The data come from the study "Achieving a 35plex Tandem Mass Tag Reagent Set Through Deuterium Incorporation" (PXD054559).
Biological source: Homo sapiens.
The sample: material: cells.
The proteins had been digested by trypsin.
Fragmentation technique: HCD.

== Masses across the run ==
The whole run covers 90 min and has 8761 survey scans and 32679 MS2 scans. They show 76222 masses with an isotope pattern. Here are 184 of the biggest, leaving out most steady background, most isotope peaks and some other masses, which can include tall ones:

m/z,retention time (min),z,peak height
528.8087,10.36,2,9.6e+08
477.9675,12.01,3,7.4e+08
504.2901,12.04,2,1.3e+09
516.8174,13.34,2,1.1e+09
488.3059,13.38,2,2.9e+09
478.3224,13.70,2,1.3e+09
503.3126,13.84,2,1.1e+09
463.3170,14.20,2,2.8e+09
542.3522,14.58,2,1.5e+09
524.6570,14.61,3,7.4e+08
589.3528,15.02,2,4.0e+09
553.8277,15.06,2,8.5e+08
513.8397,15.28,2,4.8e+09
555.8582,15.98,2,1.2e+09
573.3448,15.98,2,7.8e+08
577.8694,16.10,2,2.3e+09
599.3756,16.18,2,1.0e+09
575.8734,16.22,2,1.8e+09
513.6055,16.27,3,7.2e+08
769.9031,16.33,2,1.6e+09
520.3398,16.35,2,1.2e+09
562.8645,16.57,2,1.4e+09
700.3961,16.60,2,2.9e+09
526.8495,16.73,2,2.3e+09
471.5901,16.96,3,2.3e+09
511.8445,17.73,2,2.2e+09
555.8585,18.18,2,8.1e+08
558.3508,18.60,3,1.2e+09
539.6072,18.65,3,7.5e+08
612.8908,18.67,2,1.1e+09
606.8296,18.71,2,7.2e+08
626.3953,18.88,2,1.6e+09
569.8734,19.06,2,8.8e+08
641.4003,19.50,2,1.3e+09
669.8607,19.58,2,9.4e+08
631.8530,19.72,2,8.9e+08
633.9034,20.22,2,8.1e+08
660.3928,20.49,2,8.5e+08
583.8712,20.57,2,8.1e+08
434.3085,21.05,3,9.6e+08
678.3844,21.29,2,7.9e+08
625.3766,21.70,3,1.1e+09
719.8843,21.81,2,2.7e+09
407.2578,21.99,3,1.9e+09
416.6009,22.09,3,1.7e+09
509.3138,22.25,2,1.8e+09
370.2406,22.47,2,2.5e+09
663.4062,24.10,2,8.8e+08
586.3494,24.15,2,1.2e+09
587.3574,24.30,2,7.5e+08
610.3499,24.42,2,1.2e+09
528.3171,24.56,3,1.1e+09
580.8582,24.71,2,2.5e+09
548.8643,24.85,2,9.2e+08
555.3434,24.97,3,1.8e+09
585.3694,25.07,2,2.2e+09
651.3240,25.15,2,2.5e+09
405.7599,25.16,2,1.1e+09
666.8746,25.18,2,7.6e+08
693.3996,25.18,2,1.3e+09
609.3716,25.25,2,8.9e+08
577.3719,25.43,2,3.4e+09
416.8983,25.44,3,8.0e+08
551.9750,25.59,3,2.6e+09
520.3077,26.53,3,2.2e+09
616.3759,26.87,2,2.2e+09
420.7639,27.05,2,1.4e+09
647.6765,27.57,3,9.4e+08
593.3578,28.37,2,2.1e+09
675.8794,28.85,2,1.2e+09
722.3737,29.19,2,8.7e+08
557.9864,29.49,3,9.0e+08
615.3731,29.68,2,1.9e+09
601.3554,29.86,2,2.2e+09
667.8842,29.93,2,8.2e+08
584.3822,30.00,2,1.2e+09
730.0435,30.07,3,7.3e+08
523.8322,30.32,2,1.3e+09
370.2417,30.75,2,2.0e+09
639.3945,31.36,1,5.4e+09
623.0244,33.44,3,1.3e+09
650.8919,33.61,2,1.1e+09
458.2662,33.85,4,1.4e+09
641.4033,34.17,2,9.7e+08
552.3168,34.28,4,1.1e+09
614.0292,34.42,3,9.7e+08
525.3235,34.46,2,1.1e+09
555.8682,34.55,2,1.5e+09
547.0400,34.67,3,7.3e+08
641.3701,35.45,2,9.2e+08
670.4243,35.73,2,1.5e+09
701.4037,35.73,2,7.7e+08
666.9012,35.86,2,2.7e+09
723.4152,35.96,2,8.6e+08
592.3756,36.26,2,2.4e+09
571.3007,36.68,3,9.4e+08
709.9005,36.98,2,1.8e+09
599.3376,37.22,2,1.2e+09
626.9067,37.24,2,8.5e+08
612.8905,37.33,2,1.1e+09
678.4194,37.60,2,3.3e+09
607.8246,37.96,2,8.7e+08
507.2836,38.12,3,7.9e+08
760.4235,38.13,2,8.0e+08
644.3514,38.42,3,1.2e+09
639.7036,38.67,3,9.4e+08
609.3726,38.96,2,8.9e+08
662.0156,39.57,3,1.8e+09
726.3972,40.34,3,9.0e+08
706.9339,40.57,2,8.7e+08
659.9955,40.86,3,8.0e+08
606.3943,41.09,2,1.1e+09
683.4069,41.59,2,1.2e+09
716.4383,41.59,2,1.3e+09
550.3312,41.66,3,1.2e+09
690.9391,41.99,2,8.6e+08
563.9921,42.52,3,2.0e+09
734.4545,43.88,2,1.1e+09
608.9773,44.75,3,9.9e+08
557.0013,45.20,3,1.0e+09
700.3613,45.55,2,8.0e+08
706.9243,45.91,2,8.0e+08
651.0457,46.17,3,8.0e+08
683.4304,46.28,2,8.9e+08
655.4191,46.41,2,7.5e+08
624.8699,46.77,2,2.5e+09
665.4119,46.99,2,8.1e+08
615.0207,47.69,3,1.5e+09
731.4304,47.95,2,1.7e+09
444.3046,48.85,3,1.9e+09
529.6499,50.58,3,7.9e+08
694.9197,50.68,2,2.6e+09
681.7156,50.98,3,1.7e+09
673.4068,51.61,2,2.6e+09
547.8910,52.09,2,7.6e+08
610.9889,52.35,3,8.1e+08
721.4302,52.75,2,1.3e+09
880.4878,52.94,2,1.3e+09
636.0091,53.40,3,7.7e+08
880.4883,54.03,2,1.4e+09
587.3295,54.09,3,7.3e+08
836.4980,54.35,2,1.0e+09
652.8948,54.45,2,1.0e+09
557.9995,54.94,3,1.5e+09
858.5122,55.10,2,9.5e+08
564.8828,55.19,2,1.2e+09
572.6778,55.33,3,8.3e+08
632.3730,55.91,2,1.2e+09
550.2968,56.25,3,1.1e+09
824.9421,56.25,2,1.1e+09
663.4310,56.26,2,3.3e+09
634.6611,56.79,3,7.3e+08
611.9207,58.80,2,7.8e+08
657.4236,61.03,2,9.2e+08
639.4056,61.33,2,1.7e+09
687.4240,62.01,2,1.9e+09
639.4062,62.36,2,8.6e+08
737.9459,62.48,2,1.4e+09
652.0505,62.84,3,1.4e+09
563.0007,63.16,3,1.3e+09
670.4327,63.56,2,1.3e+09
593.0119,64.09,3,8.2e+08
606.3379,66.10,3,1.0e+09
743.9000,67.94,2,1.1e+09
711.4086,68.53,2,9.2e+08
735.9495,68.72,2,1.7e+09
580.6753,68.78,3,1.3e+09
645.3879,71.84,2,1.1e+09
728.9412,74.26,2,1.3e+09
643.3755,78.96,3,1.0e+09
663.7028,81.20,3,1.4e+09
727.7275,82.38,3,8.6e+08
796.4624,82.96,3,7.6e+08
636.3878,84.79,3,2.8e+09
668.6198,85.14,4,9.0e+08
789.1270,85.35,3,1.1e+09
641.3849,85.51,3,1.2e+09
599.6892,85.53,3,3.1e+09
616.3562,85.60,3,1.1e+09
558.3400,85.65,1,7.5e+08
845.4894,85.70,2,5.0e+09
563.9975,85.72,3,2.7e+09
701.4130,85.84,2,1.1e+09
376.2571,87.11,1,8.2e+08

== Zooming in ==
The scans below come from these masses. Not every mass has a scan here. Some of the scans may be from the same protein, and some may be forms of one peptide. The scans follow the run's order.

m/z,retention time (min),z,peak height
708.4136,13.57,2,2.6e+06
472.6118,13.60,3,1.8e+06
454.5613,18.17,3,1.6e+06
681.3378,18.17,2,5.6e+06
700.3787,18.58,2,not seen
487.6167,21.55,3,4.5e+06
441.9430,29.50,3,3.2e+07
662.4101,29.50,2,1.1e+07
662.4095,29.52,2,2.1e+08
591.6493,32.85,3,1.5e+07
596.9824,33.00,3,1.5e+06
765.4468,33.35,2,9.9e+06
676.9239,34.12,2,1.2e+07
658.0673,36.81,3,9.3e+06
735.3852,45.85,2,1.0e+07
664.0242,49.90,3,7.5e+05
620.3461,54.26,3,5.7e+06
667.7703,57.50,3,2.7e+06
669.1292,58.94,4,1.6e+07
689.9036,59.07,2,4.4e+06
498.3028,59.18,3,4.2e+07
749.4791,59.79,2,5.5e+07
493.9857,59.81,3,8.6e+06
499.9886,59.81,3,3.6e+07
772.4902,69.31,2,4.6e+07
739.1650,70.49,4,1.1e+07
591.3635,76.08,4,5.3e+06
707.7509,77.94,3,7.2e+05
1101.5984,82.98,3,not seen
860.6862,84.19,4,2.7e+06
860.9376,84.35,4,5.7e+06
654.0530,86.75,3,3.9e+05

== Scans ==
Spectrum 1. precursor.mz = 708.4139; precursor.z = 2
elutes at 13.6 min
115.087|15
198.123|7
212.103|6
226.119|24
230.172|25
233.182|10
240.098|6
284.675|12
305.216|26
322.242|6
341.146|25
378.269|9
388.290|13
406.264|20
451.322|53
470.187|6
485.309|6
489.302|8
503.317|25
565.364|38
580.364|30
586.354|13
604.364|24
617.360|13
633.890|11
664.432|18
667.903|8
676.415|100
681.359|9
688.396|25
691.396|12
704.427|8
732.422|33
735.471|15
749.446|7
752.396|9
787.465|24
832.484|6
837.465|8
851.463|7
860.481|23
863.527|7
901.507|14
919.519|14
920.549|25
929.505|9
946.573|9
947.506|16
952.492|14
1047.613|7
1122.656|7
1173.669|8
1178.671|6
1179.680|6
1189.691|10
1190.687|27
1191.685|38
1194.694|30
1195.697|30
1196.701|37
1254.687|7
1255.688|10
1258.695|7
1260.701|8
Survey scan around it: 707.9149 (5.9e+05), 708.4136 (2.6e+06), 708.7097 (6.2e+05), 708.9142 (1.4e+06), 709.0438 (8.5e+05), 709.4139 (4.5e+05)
Ion assignments:
mz,ion
451.322,y1 +K[+304.2071]
565.364,y2 +N
664.432,y3 +V
735.471,y4 +A
863.527,y5 +Q
406.264,b1 +[+304.2071]-T
681.359,b3 +M[+15.9949]Q
752.396,b4 +A
851.463,b5 +V
946.573,y6-CH4SO
489.302,b2-CH4SO
617.360,b3-CH4SO
688.396,b4-CH4SO
787.465,b5-CH4SO
901.507,b6-CH4SO
947.506,b6-H2O
378.269,a1
676.415,parent-CH4SO++
305.216,intact tag
Peptide call: [+304.2071]-TM[+15.9949]QAVNK[+304.2071] (99%)
Protein: Charged multivesicular body protein 2b (CHMP2B, Q9UQN3)
Probable second peptide in the scan: [+304.2071]-PTTQQSPQDEQEK[+304.2071] (3+), giving b2 503.317, y2 580.364, b3 604.364, b4 732.422, y4 837.465, b5 860.481, y5 952.492

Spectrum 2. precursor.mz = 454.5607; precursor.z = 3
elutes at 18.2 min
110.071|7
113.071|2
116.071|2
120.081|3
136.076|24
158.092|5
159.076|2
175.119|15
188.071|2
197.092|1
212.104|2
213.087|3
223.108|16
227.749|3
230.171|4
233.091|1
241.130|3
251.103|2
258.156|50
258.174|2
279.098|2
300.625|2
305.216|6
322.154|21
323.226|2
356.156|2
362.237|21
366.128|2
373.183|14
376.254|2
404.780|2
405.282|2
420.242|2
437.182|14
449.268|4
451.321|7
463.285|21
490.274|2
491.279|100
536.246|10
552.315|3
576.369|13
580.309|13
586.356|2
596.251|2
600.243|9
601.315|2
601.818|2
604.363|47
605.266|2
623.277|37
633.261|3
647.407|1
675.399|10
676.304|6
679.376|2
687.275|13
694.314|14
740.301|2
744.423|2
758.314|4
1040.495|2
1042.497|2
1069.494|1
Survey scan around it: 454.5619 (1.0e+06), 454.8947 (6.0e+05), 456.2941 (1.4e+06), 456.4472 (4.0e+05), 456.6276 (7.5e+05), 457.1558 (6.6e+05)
Ion assignments:
mz,ion
175.119,y1 +R
322.154,y2 +M[+15.9949]
437.182,y3 +D
600.243,y4 +Y
300.625,y4++
687.275,y5 +S
758.314,y6 +A
362.237,b1 +[+304.2071]-G
491.279,b2 +E
604.363,b3 +L
675.399,b4 +A
158.092,y1-NH3
258.156,y2-CH4SO
373.183,y3-CH4SO
536.246,y4-CH4SO
623.277,y5-CH4SO
694.314,y6-CH4SO
740.301,y6-H2O
586.356,b3-H2O
744.423,b5-H2O
463.285,a2
576.369,a3
647.407,a4
159.076,internal-AS
223.108,internal-SY-CO
233.091,internal-SY-H2O
251.103,internal-SY
279.098,internal-YD
366.128,internal-SYD
136.076,Imm-Y
305.216,intact tag
Peptide call: [+304.2071]-GELASYDM[+15.9949]R (99%)
Protein: Isocitrate dehydrogenase [NAD] subunit beta, mitochondrial (IDH3B, O43837)

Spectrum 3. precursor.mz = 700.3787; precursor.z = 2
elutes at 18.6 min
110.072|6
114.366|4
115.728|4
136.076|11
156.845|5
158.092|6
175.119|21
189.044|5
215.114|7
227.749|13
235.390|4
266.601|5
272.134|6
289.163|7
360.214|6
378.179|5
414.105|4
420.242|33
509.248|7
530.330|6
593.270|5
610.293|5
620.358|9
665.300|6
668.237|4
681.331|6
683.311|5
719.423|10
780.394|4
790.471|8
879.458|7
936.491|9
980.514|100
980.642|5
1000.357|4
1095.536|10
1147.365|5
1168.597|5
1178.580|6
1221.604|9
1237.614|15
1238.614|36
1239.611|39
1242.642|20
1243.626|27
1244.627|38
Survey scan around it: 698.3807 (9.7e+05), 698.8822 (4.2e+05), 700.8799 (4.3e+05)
Ion assignments:
mz,ion
175.119,y1 +R
509.248,y5
610.293,y6 +T
681.331,y7 +A
780.394,y8 +V
879.458,y9 +V
980.514,y10 +T
420.242,b1 +[+304.2071]-N[+0.9840]
620.358,b3 +TV
719.423,b4 +V
790.471,b5 +A
1168.597,b9
158.092,y1-NH3
215.114,y2-NH3
378.179,y3-NH3
593.270,y6-NH3
136.076,Imm-Y
Peptide call: [+304.2071]-N[+0.9840]TVVATGGYGR (99%)
Protein: Succinate dehydrogenase [ubiquinone] flavoprotein subunit, mitochondrial (SDHA, P31040)

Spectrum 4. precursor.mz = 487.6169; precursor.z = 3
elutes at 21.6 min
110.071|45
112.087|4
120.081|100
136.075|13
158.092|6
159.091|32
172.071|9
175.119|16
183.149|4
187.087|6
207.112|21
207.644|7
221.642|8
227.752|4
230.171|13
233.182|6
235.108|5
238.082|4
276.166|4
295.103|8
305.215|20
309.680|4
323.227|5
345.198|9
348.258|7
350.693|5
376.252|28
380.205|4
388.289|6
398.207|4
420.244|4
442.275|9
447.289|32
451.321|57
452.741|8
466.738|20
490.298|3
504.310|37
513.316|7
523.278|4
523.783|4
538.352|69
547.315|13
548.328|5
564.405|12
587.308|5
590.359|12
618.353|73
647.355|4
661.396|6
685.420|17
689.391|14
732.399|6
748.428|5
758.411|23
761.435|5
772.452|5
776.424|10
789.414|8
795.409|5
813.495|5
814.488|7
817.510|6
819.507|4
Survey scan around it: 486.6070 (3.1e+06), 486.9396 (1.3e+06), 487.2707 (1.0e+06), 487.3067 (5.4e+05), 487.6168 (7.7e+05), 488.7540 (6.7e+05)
Ion assignments:
mz,ion
451.321,y1 +K[+304.2071]
538.352,y2 +S
685.420,y3 +F
772.452,y4 +S
376.252,b1 +[+304.2071]-A
447.289,b2 +A
504.310,b3 +G
618.353,b4 +N
689.391,b5 +A
776.424,b6 +S
758.411,b6-H2O
348.258,a1
590.359,a4
661.396,a5
748.428,a6
172.071,internal-GN
207.112,internal-SF-CO
235.108,internal-SF
120.081,Imm-F
305.215,intact tag
Peptide call: [+304.2071]-AAGNASFSK[+304.2071] (99%)
Protein: Histone deacetylase complex subunit SAP30 (SAP30, O75446)

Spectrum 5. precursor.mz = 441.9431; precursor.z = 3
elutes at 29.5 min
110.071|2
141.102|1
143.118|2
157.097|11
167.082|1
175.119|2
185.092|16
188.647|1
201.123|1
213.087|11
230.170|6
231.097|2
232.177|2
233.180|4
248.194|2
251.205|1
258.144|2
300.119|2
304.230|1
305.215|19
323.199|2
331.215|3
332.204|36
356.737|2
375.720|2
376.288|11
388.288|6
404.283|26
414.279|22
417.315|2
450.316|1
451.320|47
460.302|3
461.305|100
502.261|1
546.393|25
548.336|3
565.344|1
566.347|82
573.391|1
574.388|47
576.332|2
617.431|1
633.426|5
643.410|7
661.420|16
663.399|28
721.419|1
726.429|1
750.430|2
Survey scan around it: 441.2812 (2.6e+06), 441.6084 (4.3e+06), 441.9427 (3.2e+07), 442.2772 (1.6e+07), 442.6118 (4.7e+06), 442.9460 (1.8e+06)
Ion assignments:
mz,ion
451.320,y1 +K[+304.2071]
566.347,y2 +D
663.399,y3 +P
332.204,y3++
750.430,y4 +S
375.720,y4++
404.283,b1 +[+304.2071]-V
461.305,b2 +G
574.388,b3 +I
661.420,b4 +S
548.336,y2-H2O
323.199,y3-H2O++
643.410,b4-H2O
376.288,a1
546.393,a3
633.426,a4
157.097,internal-SP-CO
167.082,internal-SP-H2O
185.092,internal-SP
201.123,internal-IS
213.087,internal-PD
258.144,internal-GIS
300.119,internal-SPD
305.215,intact tag
Peptide call: [+304.2071]-VGISPDK[+304.2071] (99%)
Protein: Glycine--tRNA ligase (GARS1, P41250)

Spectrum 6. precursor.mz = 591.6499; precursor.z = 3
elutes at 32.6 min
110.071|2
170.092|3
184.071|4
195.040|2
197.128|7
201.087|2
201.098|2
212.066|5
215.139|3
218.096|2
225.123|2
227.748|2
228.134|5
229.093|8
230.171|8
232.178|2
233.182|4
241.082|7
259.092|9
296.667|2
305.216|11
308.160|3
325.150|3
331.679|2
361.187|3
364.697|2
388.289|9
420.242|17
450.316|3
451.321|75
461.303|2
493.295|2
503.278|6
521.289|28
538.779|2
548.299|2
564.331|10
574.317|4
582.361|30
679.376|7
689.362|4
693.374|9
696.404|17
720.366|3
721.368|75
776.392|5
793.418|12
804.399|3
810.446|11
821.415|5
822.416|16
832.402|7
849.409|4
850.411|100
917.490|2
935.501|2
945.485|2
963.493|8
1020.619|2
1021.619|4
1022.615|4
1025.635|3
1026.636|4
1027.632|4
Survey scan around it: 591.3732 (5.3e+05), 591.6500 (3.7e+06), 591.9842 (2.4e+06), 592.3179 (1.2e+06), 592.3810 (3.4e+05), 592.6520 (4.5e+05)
Ion assignments:
mz,ion
451.321,y1 +K[+304.2071]
582.361,y2 +M
696.404,y3 +N
810.446,y4 +N
420.242,b1 +[+304.2071]-D
521.289,b2 +T
721.368,b4 +AE
850.411,b5 +E
963.493,b6 +I
679.376,y3-NH3
793.418,y4-NH3
503.278,b2-H2O
574.317,b3-H2O
832.402,b5-H2O
945.485,b6-H2O
493.295,a2
564.331,a3
693.374,a4
822.416,a5
935.501,a6
201.087,internal-AE
201.098,internal-NN-CO
228.134,internal-IN
229.093,internal-NN
241.082,internal-EE-H2O
259.092,internal-EE
305.216,intact tag
Peptide call: [+304.2071]-DTAEEINNMK[+304.2071] (99%)
Protein: BRCA1-associated protein (BRAP, Q7Z569)

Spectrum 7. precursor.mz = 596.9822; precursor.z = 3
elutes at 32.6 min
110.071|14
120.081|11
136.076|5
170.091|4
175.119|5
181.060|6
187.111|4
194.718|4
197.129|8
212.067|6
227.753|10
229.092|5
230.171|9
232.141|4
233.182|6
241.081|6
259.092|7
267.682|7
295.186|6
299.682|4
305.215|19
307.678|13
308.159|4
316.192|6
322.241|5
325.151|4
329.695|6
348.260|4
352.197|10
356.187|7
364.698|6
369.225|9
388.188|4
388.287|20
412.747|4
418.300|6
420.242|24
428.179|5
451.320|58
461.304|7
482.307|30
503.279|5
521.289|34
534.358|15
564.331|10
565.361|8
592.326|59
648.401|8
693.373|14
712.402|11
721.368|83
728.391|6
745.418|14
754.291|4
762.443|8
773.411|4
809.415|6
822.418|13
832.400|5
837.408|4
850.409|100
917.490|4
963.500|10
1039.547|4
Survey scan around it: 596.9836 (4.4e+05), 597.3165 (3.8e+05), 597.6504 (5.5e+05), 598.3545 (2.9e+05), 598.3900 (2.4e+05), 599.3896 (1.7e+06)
Relative to scan 6, this peptide measures about 16.00 Da heavier. Shared peaks include scan 6's b1, b2, b4, b5, b6 and y1. Shifted by that mass: scan 6's y3 to 712.402.
Ion assignments:
mz,ion
451.320,y1 +K[+304.2071]
299.682,y2++ +M[+15.9949]
712.402,y3 +N
420.242,b1 +[+304.2071]-D
521.289,b2 +T
592.326,b3 +A
721.368,b4 +E
850.409,b5 +E
963.500,b6 +I
534.358,y2-CH4SO
267.682,y2-CH4SO++
648.401,y3-CH4SO
762.443,y4-CH4SO
809.415,y4-NH3
503.279,b2-H2O
832.400,b5-H2O
564.331,a3
693.373,a4
822.418,a5
229.092,internal-NN
241.081,internal-EE-H2O
259.092,internal-EE
305.215,intact tag
Peptide call: [+304.2071]-DTAEEINNM[+15.9949]K[+304.2071] (99%)
Protein: BRCA1-associated protein (BRAP, Q7Z569)

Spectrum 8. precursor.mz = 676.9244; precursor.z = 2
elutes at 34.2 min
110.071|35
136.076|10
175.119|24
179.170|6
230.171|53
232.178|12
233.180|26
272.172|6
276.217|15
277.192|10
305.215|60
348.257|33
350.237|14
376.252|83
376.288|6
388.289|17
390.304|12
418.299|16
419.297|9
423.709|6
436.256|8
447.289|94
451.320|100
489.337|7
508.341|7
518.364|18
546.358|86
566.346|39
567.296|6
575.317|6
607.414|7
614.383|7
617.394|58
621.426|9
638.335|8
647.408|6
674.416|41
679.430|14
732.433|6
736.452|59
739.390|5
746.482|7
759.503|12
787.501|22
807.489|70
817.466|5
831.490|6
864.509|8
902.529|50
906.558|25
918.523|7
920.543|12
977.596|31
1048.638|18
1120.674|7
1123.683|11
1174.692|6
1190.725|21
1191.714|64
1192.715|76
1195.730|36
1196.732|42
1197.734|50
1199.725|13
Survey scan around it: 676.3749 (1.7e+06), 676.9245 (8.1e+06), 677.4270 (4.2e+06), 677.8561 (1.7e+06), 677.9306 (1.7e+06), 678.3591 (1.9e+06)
Ion assignments:
mz,ion
451.320,y1 +K[+304.2071]
566.346,y2 +D
679.430,y3 +L
736.452,y4 +G
807.489,y5 +A
906.558,y6 +V
977.596,y7 +A
376.252,b1 +[+304.2071]-A
447.289,b2 +A
546.358,b3 +V
617.394,b4 +A
674.416,b5 +G
787.501,b6 +L
902.529,b7 +D
348.257,a1
419.297,a2
518.364,a3
759.503,a6
305.215,intact tag
Peptide call: [+304.2071]-AAVAGLDK[+304.2071] (99%)
Protein: Trifunctional purine biosynthetic protein adenosine-3 (GART, P22102)

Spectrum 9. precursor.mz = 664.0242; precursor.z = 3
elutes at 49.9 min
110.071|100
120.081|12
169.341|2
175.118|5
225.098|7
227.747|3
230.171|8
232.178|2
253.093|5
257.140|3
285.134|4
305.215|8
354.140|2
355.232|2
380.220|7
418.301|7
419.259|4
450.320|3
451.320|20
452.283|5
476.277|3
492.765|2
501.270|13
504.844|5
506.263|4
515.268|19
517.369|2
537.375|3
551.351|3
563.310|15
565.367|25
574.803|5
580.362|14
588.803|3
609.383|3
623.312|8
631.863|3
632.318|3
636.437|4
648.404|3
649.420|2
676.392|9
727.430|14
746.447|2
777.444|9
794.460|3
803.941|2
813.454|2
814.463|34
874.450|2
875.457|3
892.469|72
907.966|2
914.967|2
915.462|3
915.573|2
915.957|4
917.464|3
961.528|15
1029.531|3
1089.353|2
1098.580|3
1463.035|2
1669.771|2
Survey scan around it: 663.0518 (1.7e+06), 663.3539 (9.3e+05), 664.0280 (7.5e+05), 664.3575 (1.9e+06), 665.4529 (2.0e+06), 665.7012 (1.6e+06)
Ion assignments:
mz,ion
451.320,y1 +K[+304.2071]
580.362,y2 +E
727.430,y3 +F
814.463,y4 +S
961.528,y5 +F
1098.580,y6 +H
419.259,b1 +[+304.2071]-N
476.277,b2 +G
563.310,b3 +S
676.392,b4 +L
777.444,b5 +T
892.469,b6 +N[+0.9840]
1029.531,b7 +H
515.268,b7++
588.803,b8++ +F
632.318,b9++ +S
874.450,b6-H2O
506.263,b7-H2O++
623.312,b9-H2O++
648.404,a4
225.098,internal-N[+0.9840]H-CO
253.093,internal-N[+0.9840]H
257.140,internal-HF-CO
285.134,internal-HF
354.140,internal-TN[+0.9840]H
110.071,Imm-H
120.081,Imm-F
305.215,intact tag
Peptide call: [+304.2071]-NGSLTN[+0.9840]HFSFEK[+304.2071] (99%)
Protein: Trifunctional purine biosynthetic protein adenosine-3 (GART, P22102)

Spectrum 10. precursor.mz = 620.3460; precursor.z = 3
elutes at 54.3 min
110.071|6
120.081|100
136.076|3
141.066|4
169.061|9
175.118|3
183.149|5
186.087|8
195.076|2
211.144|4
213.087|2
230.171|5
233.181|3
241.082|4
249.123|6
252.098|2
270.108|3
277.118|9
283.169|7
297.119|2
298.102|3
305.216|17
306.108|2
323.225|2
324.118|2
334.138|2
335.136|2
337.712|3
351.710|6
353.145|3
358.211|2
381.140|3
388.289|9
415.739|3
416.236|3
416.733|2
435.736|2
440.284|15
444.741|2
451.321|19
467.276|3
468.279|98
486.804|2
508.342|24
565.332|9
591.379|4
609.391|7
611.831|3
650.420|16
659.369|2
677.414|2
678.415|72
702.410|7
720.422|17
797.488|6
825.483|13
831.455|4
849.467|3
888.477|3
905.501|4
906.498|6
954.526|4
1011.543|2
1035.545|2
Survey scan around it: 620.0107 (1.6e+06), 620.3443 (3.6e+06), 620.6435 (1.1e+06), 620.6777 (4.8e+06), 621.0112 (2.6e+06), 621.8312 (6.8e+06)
Ion assignments:
mz,ion
451.321,y1 +K[+304.2071]
508.342,y2 +G
609.391,y3 +T
720.422,y4 +E[-18.0106]
905.501,y6 +GQ
468.279,b1 +[+304.2071]-Y
565.332,b2 +P
678.415,b3 +L
825.483,b4 +F
954.526,b5 +E
1011.543,b6 +G
591.379,y3-H2O
702.410,y4-H2O
351.710,y4-H2O++
831.455,y5-NH3
415.739,y5-H2O++
888.477,y6-NH3
444.741,y6-NH3++
440.284,a1
650.420,a3
797.488,a4
183.149,internal-PL-CO
186.087,internal-GQ
195.076,internal-E[-18.0106]T-H2O
211.144,internal-PL
213.087,internal-E[-18.0106]T
249.123,internal-FE-CO
252.098,internal-E[-18.0106]TG-H2O
270.108,internal-E[-18.0106]TG
277.118,internal-FE
297.119,internal-GQE[-18.0106]
334.138,internal-FEG
358.211,internal-PLF
120.081,Imm-F
136.076,Imm-Y
305.216,intact tag
Peptide call: [+304.2071]-YPLFEGQE[-18.0106]TGK[+304.2071] (70%); or [+304.2071]-YPLFEGQET[-18.0106]GK[+304.2071] (20%)
Positional isomers that this scan does not fully resolve.
Protein: Glycine--tRNA ligase (GARS1, P41250)

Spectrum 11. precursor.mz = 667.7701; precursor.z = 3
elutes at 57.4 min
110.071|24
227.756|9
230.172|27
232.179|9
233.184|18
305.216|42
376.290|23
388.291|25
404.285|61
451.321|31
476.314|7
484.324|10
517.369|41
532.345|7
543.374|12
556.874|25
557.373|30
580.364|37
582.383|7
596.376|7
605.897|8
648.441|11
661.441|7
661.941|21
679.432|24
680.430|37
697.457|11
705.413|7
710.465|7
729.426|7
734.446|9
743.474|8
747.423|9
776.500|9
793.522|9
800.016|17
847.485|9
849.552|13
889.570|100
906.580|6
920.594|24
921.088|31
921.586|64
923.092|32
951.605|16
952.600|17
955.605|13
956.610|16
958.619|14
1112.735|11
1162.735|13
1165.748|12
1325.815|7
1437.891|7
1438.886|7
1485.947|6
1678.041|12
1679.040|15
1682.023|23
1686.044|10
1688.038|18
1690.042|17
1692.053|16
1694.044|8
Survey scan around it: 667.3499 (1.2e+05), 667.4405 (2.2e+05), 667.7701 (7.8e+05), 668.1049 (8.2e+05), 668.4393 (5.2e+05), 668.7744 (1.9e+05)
Ion assignments:
mz,ion
451.321,y1 +K[+304.2071]
580.364,y2 +E
679.432,y3 +V
889.570,y5 +PI
661.441,y6++ +K[+304.2071]
404.285,b1 +[+304.2071]-V
517.369,b2 +I
680.430,b3 +Y
1112.735,b4 +K[+304.2071]
556.874,b4++
661.941,b6++ +PI
376.290,a1
305.216,intact tag
557.373,b4++ 13C
Peptide call: [+304.2071]-VIYK[+304.2071]PIVEK[+304.2071] (99%)
Protein: N-acetyltransferase ESCO2 (ESCO2, Q56NI9)

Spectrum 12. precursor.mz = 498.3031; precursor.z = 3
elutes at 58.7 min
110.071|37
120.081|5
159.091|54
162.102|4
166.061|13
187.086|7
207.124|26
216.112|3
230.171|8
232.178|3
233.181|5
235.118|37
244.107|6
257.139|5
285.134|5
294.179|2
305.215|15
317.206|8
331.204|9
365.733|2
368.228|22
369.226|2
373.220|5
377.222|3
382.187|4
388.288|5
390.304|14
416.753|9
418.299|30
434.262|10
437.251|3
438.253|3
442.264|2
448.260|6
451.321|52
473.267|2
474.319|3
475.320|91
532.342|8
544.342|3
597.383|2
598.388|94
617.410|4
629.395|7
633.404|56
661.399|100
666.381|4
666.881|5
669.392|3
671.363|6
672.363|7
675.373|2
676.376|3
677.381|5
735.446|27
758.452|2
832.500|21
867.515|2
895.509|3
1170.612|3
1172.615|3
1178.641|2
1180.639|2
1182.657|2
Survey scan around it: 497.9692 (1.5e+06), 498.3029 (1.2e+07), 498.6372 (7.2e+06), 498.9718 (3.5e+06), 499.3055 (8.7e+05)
Ion assignments:
mz,ion
451.321,y1 +K[+304.2071]
598.388,y2 +F
735.446,y3 +H
368.228,y3++
832.500,y4 +P
416.753,y4++
418.299,b1 +[+304.2071]-I
475.320,b2 +G
661.399,b3 +W
758.452,b4 +P
895.509,b5 +H
448.260,b5++
390.304,a1
633.404,a3
867.515,a5
207.124,internal-PH-CO
216.112,internal-GW-CO
235.118,internal-PH
244.107,internal-GW
257.139,internal-HF-CO
285.134,internal-HF
382.187,internal-PHF
110.071,Imm-H
120.081,Imm-F
159.091,Imm-W
305.215,intact tag
Peptide call: [+304.2071]-IGWPHFK[+304.2071] (99%)
Protein: GTPase Era, mitochondrial (ERAL1, O75616)

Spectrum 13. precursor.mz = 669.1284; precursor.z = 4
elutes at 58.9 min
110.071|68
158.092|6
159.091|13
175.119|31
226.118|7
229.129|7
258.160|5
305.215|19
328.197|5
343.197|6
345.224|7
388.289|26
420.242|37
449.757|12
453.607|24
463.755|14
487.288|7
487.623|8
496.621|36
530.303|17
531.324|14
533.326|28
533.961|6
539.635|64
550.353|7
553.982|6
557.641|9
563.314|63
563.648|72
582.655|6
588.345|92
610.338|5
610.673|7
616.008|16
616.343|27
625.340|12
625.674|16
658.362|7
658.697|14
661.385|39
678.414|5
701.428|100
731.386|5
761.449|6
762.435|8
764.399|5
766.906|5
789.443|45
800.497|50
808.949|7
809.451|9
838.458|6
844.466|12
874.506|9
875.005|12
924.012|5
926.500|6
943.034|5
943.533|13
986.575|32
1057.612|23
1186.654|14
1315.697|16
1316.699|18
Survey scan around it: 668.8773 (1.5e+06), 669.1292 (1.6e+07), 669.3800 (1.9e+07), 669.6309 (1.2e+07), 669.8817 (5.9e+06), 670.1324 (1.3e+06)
Ion assignments:
mz,ion
175.119,y1 +R
345.224,y3 +VA
531.324,y5 +SV
588.345,y6 +G
701.428,y7 +I
800.497,y8 +V
986.575,y9 +W
1057.612,y10 +A
1186.654,y11 +E
1315.697,y12 +E
874.506,y13++ +K[+304.2071]
943.034,y14++ +H
420.242,b1 +[+304.2071]-D
533.326,b2 +I
661.385,b3 +Q
789.443,b4 +Q
926.500,b5 +H
463.755,b5++
453.607,b6+++ +K[+304.2071]
496.621,b7+++ +E
808.949,b8++ +E
539.635,b8+++
844.466,b9++ +A
563.314,b9+++
625.340,b10+++ +W
158.092,y1-NH3
229.129,y2-NH3
328.197,y3-NH3
761.449,a4
343.197,internal-GSVV
762.435,internal-K[+304.2071]EEA
110.071,Imm-H
159.091,Imm-W
305.215,intact tag
563.648,b9+++ 13C
625.674,b10+++ 13C
809.451,b8++ 13C
875.005,y13++ 13C
1316.699,y12 13C
Peptide call: [+304.2071]-DIQQHK[+304.2071]EEAWVIGSVVAR (99%)
Protein: Trifunctional purine biosynthetic protein adenosine-3 (GART, P22102)

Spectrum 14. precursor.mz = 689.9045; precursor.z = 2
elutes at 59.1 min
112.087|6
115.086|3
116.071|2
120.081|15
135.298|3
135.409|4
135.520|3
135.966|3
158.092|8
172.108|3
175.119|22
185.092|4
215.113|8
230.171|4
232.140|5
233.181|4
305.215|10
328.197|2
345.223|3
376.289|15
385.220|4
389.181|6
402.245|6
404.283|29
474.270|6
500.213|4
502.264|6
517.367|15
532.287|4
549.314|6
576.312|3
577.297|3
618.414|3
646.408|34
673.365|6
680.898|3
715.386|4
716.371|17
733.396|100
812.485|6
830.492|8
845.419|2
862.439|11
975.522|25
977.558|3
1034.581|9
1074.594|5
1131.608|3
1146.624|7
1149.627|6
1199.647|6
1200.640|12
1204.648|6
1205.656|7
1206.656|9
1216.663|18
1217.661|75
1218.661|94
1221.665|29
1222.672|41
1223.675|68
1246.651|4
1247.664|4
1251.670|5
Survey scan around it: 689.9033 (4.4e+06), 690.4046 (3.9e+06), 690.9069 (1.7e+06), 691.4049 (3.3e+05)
Ion assignments:
mz,ion
175.119,y1 +R
232.140,y2 +G
345.223,y3 +L
402.245,y4 +G
549.314,y5 +F
733.396,y7 +PS
862.439,y8 +E
975.522,y9 +I
404.283,b1 +[+304.2071]-V
517.367,b2 +I
646.408,b3 +E
830.492,b5 +PS
977.558,b6 +F
1034.581,b7 +G
158.092,y1-NH3
215.113,y2-NH3
328.197,y3-NH3
385.220,y4-NH3
532.287,y5-NH3
715.386,y7-H2O
716.371,y7-NH3
845.419,y8-NH3
812.485,b5-H2O
376.289,a1
618.414,a3
680.898,parent-H2O++
185.092,internal-PS
389.181,internal-PSFG
502.264,internal-PSFGL
112.087,Imm-R-NH3
120.081,Imm-F
305.215,intact tag
Peptide call: [+304.2071]-VIEPSFGLGR (99%)
Protein: Glycine--tRNA ligase (GARS1, P41250)

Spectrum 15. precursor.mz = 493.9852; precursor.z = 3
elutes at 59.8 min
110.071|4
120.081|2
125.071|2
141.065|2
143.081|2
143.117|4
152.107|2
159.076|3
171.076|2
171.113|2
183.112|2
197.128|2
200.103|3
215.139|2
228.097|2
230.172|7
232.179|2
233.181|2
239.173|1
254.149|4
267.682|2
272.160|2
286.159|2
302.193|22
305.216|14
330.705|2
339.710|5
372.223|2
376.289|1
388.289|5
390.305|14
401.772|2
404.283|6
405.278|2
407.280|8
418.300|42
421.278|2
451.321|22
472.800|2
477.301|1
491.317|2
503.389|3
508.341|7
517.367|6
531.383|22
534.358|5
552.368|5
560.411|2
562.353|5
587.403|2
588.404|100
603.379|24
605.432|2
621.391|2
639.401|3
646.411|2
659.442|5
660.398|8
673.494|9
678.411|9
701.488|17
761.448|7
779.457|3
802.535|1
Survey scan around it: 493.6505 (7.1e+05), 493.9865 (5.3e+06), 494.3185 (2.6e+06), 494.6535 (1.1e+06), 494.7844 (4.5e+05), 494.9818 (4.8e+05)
Ion assignments: no assignments
Peptide call: not identified

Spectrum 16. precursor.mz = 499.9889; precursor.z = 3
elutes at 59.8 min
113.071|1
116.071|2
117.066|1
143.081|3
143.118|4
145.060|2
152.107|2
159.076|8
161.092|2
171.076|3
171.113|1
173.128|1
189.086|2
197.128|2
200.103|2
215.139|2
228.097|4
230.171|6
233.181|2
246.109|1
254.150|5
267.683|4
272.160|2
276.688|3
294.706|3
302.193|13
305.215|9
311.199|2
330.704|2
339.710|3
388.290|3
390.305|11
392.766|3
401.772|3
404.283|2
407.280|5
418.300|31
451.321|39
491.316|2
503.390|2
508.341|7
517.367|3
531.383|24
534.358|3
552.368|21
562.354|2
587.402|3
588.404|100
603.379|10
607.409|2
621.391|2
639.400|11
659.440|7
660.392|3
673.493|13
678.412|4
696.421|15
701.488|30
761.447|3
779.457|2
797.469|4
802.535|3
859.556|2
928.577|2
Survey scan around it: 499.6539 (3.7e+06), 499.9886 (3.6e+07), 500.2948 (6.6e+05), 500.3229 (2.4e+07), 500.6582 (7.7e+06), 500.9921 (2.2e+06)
Ion assignments:
mz,ion
451.321,y1 +K[+304.2071]
552.368,y2 +T
276.688,y2++
639.400,y3 +S
696.421,y4 +G
797.469,y5 +T
418.300,b1 +[+304.2071]-L
531.383,b2 +L
588.404,b3 +G
701.488,b4 +L
802.535,b5 +T
859.556,b6 +G
534.358,y2-H2O
267.683,y2-H2O++
621.391,y3-H2O
311.199,y3-H2O++
678.412,y4-H2O
339.710,y4-H2O++
779.457,y5-H2O
928.577,b7-H2O
390.305,a1
503.390,a2
673.493,a4
117.066,internal-GS-CO
143.118,internal-LG-CO
145.060,internal-GS
159.076,internal-TG
161.092,internal-ST-CO
171.076,internal-ST-H2O
171.113,internal-LG
189.086,internal-ST
197.128,internal-LT-H2O
215.139,internal-LT
228.097,internal-TGS-H2O
246.109,internal-TGS
254.150,internal-GLT-H2O
272.160,internal-GLT
305.215,intact tag
Peptide call: [+304.2071]-LLGLTGSTK[+304.2071] (99%)
Protein: Protein SCO2 homolog, mitochondrial (SCO2, O43819)

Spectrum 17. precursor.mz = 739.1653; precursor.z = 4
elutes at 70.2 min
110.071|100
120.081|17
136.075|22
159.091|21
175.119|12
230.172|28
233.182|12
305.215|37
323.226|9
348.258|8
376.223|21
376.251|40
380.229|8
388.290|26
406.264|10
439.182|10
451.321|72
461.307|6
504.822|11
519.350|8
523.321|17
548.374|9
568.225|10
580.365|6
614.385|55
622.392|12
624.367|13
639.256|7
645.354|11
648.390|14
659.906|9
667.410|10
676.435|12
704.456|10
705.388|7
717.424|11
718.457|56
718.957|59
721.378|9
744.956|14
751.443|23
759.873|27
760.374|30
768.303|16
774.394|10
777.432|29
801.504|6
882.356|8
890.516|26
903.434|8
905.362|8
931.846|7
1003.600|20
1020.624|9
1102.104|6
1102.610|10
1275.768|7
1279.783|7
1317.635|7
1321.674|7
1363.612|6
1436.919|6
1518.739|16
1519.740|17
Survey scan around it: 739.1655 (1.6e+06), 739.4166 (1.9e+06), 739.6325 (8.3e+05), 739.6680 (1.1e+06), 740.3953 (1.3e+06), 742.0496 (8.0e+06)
Ion assignments:
mz,ion
451.321,y1 +K[+304.2071]
614.385,y2 +Y
751.443,y3 +H
376.223,y3++
1518.739,y10
759.873,y10++
406.264,b1 +[+304.2071]-T
519.350,b2 +L
648.390,b3 +E
777.432,b4 +E
890.516,b5 +L
1003.600,b6 +L
718.457,b7++ +K[+304.2071]
1102.104,b14++
439.182,internal-PPED
568.225,internal-PPEDE
110.071,Imm-H
136.075,Imm-Y
305.215,intact tag
718.957,b7++ 13C
760.374,y10++ 13C
1102.610,b14++ 13C
1519.740,y10 13C
Peptide call: [+304.2071]-TLEELLK[+304.2071]PPEDEAEHYK[+304.2071] (99%)
Protein: Transcriptional adapter 3 (TADA3, O75528)

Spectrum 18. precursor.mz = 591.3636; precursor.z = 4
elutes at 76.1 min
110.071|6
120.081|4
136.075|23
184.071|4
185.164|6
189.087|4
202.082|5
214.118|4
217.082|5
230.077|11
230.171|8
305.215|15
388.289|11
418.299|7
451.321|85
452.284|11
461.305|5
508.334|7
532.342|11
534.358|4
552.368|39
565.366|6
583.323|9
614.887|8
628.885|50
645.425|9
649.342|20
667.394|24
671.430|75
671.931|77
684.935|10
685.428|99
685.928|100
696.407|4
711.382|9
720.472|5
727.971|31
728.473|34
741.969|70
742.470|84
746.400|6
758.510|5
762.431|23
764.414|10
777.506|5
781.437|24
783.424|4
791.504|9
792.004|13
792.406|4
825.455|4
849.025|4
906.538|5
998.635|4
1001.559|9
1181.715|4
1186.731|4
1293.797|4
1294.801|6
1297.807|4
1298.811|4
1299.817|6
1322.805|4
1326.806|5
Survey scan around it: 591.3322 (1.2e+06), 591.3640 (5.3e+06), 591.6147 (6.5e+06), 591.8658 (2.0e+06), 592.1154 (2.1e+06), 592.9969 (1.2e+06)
Ion assignments:
mz,ion
451.321,y1 +K[+304.2071]
552.368,y2 +T
667.394,y3 +D
781.437,y4 +N
418.299,b1 +[+304.2071]-L
532.342,b2 +N
645.425,b3 +I
758.510,b4 +L
508.334,b6++ +TR
628.885,b9++ +PSG
685.428,b10++ +I
741.969,b11++ +L
791.504,b12++ +V
534.358,y2-H2O
764.414,y4-NH3
998.635,b6-NH3
1181.715,parent++
305.215,intact tag
685.928,b10++ 13C
742.470,b11++ 13C
792.004,b12++ 13C
Peptide call: [+304.2071]-LNILTRPSGILVNDTK[+304.2071] (99%)
Protein: Zinc finger CCHC domain-containing protein 8 (ZCCHC8, Q6NZY4)

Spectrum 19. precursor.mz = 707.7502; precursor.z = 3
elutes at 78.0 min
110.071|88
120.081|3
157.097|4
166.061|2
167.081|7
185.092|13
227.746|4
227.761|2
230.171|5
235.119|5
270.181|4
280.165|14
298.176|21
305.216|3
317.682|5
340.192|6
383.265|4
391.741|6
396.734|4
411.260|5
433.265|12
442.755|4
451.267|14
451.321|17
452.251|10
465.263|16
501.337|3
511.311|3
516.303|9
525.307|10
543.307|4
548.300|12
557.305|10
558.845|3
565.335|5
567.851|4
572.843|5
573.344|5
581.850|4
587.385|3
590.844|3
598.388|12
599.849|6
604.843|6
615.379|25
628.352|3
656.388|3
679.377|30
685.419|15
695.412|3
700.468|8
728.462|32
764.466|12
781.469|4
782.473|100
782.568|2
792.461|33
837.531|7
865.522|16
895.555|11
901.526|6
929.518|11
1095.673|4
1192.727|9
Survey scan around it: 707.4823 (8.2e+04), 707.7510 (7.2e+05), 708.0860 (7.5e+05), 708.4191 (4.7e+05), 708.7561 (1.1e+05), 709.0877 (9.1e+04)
Ion assignments:
mz,ion
451.321,y1 +K[+304.2071]
598.388,y2 +F
685.419,y3 +S
782.473,y4 +P
391.741,y4++
895.555,y5 +L
1095.673,y7 +SL
1192.727,y8 +P
452.251,b1 +[+304.2071]-M[+15.9949]
565.335,b2 +L
679.377,b3 +N
792.461,b4 +I
929.518,b5 +H
465.263,b5++
557.305,b7++ +PS
764.466,y4-H2O
656.388,y9-H2O++
501.337,b2-CH4SO
615.379,b3-CH4SO
728.462,b4-CH4SO
865.522,b5-CH4SO
548.300,b7-H2O++
604.843,b8-H2O++
901.526,a5
157.097,internal-PS-CO
167.081,internal-PS-H2O
185.092,internal-PS
235.119,internal-HP
280.165,internal-PSL-H2O
298.176,internal-PSL
411.260,internal-PSLL
110.071,Imm-H
120.081,Imm-F
305.216,intact tag
Peptide call: [+304.2071]-M[+15.9949]LNIHPSLLPSFK[+304.2071] (99%)
Protein: Trifunctional purine biosynthetic protein adenosine-3 (GART, P22102)

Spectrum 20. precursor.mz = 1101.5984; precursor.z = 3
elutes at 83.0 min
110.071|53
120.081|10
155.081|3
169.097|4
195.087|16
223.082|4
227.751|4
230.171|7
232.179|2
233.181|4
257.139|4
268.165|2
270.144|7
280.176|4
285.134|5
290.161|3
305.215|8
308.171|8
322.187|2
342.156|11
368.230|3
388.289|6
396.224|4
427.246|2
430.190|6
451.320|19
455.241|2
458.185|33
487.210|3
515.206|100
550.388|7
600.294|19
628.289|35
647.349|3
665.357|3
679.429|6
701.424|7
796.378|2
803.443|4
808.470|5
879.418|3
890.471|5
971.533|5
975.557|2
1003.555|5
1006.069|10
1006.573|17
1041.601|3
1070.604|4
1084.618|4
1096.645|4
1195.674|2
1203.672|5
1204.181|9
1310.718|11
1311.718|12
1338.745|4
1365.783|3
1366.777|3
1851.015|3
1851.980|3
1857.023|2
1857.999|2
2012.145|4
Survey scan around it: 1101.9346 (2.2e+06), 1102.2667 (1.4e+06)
Ion assignments:
mz,ion
451.320,y1 +K[+304.2071]
550.388,y2 +V
679.429,y3 +E
808.470,y4 +E
971.533,y5 +Y
1084.618,y6 +L
1310.718,y8 +PE
1006.069,y12++
1203.672,y17++
458.185,b3 +[+42.0106]-MFH
515.206,b4 +G
628.289,b5 +I
796.378,b7 +PA
396.224,y4-NH3++
647.349,y8-NH3++
879.418,b8-H2O
430.190,a3
487.210,a4
600.294,a5
155.081,internal-PG
169.097,internal-PA
195.087,internal-HG
257.139,internal-FH-CO
268.165,internal-GIP
270.144,internal-PAT
285.134,internal-FH
308.171,internal-HGI
342.156,internal-FHG
455.241,internal-FHGI
701.424,internal-PGNK[+304.2071]
110.071,Imm-H
120.081,Imm-F
305.215,intact tag
1006.573,y12++ 13C
1204.181,y17++ 13C
1311.718,y8 13C
Peptide call: [+42.0106]-MFHGIPATPGIGAPGNK[+304.2071]PELYEEVK[+304.2071] (99%)
Protein: Vacuolar protein sorting-associated protein 28 homolog (VPS28, Q9UK41)

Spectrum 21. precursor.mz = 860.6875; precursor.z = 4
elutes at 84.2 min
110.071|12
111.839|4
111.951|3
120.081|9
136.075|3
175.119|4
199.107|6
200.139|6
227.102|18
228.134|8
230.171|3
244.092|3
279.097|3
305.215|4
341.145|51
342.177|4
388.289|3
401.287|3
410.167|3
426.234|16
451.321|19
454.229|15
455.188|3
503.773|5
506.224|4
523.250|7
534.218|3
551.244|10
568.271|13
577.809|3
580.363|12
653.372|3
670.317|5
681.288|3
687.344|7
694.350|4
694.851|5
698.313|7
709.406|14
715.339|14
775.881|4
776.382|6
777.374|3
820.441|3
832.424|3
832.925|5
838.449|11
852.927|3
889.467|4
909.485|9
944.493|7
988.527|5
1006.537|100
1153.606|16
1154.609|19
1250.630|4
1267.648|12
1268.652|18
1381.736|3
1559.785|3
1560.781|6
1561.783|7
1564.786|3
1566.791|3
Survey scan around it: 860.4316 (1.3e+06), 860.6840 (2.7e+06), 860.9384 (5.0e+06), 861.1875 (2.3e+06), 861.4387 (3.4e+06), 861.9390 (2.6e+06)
Ion assignments:
mz,ion
175.119,y1 +R
401.287,y3 +LL
653.372,y5 +HD
944.493,y8 +GSF
776.382,y19+++
1250.630,b8
694.350,b9++ +H
775.881,b10++ +Y
832.424,b11++ +L
110.071,Imm-H
120.081,Imm-F
136.075,Imm-Y
305.215,intact tag
694.851,b9++ 13C
832.925,b11++ 13C
Peptide call: [+304.2071]-TYTETVNHHYLLFQDTDLGSFHDLLR (90%)
Protein: General transcription factor 3C polypeptide 2 (GTF3C2, Q8WUA4)

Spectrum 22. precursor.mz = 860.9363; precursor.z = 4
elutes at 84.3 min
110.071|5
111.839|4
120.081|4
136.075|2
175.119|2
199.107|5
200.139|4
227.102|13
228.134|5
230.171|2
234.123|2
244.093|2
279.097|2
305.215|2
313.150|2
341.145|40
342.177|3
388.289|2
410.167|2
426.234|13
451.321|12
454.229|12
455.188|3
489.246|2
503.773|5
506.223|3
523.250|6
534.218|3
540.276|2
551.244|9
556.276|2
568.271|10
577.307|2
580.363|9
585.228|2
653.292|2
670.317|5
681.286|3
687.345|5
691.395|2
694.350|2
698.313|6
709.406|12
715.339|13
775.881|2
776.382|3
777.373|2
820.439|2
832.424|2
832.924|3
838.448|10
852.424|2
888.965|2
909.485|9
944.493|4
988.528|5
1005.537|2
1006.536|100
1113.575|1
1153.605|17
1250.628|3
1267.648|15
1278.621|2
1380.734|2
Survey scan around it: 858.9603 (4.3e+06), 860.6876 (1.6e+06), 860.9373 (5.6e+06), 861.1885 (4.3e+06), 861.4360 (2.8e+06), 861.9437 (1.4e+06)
Ion assignments:
mz,ion
175.119,y1 +R
944.493,y8
1113.575,b7
1250.628,b8 +H
694.350,b9++ +H
775.881,b10++ +Y
832.424,b11++ +L
888.965,b12++ +L
110.071,Imm-H
120.081,Imm-F
136.075,Imm-Y
305.215,intact tag
776.382,b10++ 13C
832.924,b11++ 13C
Peptide call: [+304.2071]-TYTETVNHHYLLFQDTDLGSFHDLLR with an M+1 precursor (75%)
Protein: General transcription factor 3C polypeptide 2 (GTF3C2, Q8WUA4), if the peptide is right

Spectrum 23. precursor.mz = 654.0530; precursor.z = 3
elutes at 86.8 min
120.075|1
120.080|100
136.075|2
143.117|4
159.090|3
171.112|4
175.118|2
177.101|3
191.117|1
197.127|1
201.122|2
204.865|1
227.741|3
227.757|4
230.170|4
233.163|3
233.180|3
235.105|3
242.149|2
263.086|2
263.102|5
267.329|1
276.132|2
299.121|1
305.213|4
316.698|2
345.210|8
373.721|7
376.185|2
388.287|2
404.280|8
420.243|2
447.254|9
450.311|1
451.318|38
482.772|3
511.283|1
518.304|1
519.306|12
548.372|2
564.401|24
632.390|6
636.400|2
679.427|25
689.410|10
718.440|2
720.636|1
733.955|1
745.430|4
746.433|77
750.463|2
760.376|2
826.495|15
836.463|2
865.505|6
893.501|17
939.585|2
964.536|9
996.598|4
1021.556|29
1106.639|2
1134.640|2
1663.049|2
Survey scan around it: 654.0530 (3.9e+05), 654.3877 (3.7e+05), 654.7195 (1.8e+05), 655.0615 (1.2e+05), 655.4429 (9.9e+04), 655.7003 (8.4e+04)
Ion assignments:
mz,ion
451.318,y1 +K[+304.2071]
564.401,y2 +L
679.427,y3 +D
826.495,y4 +F
939.585,y5 +L
996.598,y6 +G
404.280,b1 +[+304.2071]-V
519.306,b2 +D
632.390,b3 +L
689.410,b4 +G
746.433,b5 +G
893.501,b6 +F
964.536,b7 +A
1021.556,b8 +G
1134.640,b9 +L
718.440,a5
865.505,a6
1106.639,a9
143.117,internal-LG-CO
171.112,internal-LG
235.105,internal-FD-CO
242.149,internal-AGL
263.102,internal-FD
276.132,internal-GFA
376.185,internal-LFD
120.080,Imm-F
305.213,intact tag
Peptide call: [+304.2071]-VDLGGFAGLFDLK[+304.2071] (99%)
Protein: Trifunctional purine biosynthetic protein adenosine-3 (GART, P22102)

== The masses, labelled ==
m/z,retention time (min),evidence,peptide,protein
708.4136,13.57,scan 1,[+304.2071]-TM[+15.9949]QAVNK[+304.2071],CHMP2B
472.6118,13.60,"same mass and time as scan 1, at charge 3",[+304.2071]-TM[+15.9949]QAVNK[+304.2071],CHMP2B
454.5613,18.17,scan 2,[+304.2071]-GELASYDM[+15.9949]R,IDH3B
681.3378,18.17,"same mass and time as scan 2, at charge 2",[+304.2071]-GELASYDM[+15.9949]R,IDH3B
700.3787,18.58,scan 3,[+304.2071]-N[+0.9840]TVVATGGYGR,SDHA
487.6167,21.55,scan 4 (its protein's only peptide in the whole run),[+304.2071]-AAGNASFSK[+304.2071],SAP30 (rests on one peptide)
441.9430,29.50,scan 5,[+304.2071]-VGISPDK[+304.2071],GARS1
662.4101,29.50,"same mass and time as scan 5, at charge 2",[+304.2071]-VGISPDK[+304.2071],GARS1
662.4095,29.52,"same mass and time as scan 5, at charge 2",[+304.2071]-VGISPDK[+304.2071],GARS1
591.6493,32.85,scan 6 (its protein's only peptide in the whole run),[+304.2071]-DTAEEINNMK[+304.2071],BRAP (rests on one peptide)
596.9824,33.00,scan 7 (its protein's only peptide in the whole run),[+304.2071]-DTAEEINNM[+15.9949]K[+304.2071],BRAP (rests on one peptide)
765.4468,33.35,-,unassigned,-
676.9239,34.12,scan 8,[+304.2071]-AAVAGLDK[+304.2071],GART
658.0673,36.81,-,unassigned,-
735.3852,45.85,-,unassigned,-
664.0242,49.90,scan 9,[+304.2071]-NGSLTN[+0.9840]HFSFEK[+304.2071],GART
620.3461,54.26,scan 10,[+304.2071]-YPLFEGQE[-18.0106]TGK[+304.2071] (site uncertain),GARS1
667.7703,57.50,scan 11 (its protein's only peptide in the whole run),[+304.2071]-VIYK[+304.2071]PIVEK[+304.2071],ESCO2 (rests on one peptide)
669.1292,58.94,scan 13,[+304.2071]-DIQQHK[+304.2071]EEAWVIGSVVAR,GART
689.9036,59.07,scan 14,[+304.2071]-VIEPSFGLGR,GARS1
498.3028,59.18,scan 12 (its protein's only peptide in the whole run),[+304.2071]-IGWPHFK[+304.2071],ERAL1 (rests on one peptide)
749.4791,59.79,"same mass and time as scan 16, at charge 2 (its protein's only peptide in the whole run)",[+304.2071]-LLGLTGSTK[+304.2071],SCO2 (rests on one peptide)
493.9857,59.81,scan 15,unassigned,-
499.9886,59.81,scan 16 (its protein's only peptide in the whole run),[+304.2071]-LLGLTGSTK[+304.2071],SCO2 (rests on one peptide)
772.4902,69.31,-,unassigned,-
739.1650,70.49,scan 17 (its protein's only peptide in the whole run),[+304.2071]-TLEELLK[+304.2071]PPEDEAEHYK[+304.2071],TADA3 (rests on one peptide)
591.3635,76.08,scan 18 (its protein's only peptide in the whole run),[+304.2071]-LNILTRPSGILVNDTK[+304.2071],ZCCHC8 (rests on one peptide)
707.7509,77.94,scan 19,[+304.2071]-M[+15.9949]LNIHPSLLPSFK[+304.2071],GART
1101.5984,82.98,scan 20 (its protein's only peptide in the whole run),[+42.0106]-MFHGIPATPGIGAPGNK[+304.2071]PELYEEVK[+304.2071],VPS28 (rests on one peptide)
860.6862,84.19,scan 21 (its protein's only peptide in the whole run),[+304.2071]-TYTETVNHHYLLFQDTDLGSFHDLLR,GTF3C2 (rests on one peptide)
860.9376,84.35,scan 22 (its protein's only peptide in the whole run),[+304.2071]-TYTETVNHHYLLFQDTDLGSFHDLLR with an M+1 precursor (uncertain),"GTF3C2, if the peptide is right (rests on one peptide)"
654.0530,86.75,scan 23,[+304.2071]-VDLGGFAGLFDLK[+304.2071],GART

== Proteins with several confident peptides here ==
- Scans 5, 10 and 14: 3 peptides of Glycine--tRNA ligase (GARS1, P41250). These scans cover residues 420-426, 574-583 and 723-733 of its 739 residues.
- Scans 8, 9, 13, 19 and 23: 5 peptides of Trifunctional purine biosynthetic protein adenosine-3 (GART, P22102). These scans cover residues 468-480, 752-769, 794-805, 845-852 and 911-923 of its 1010 residues.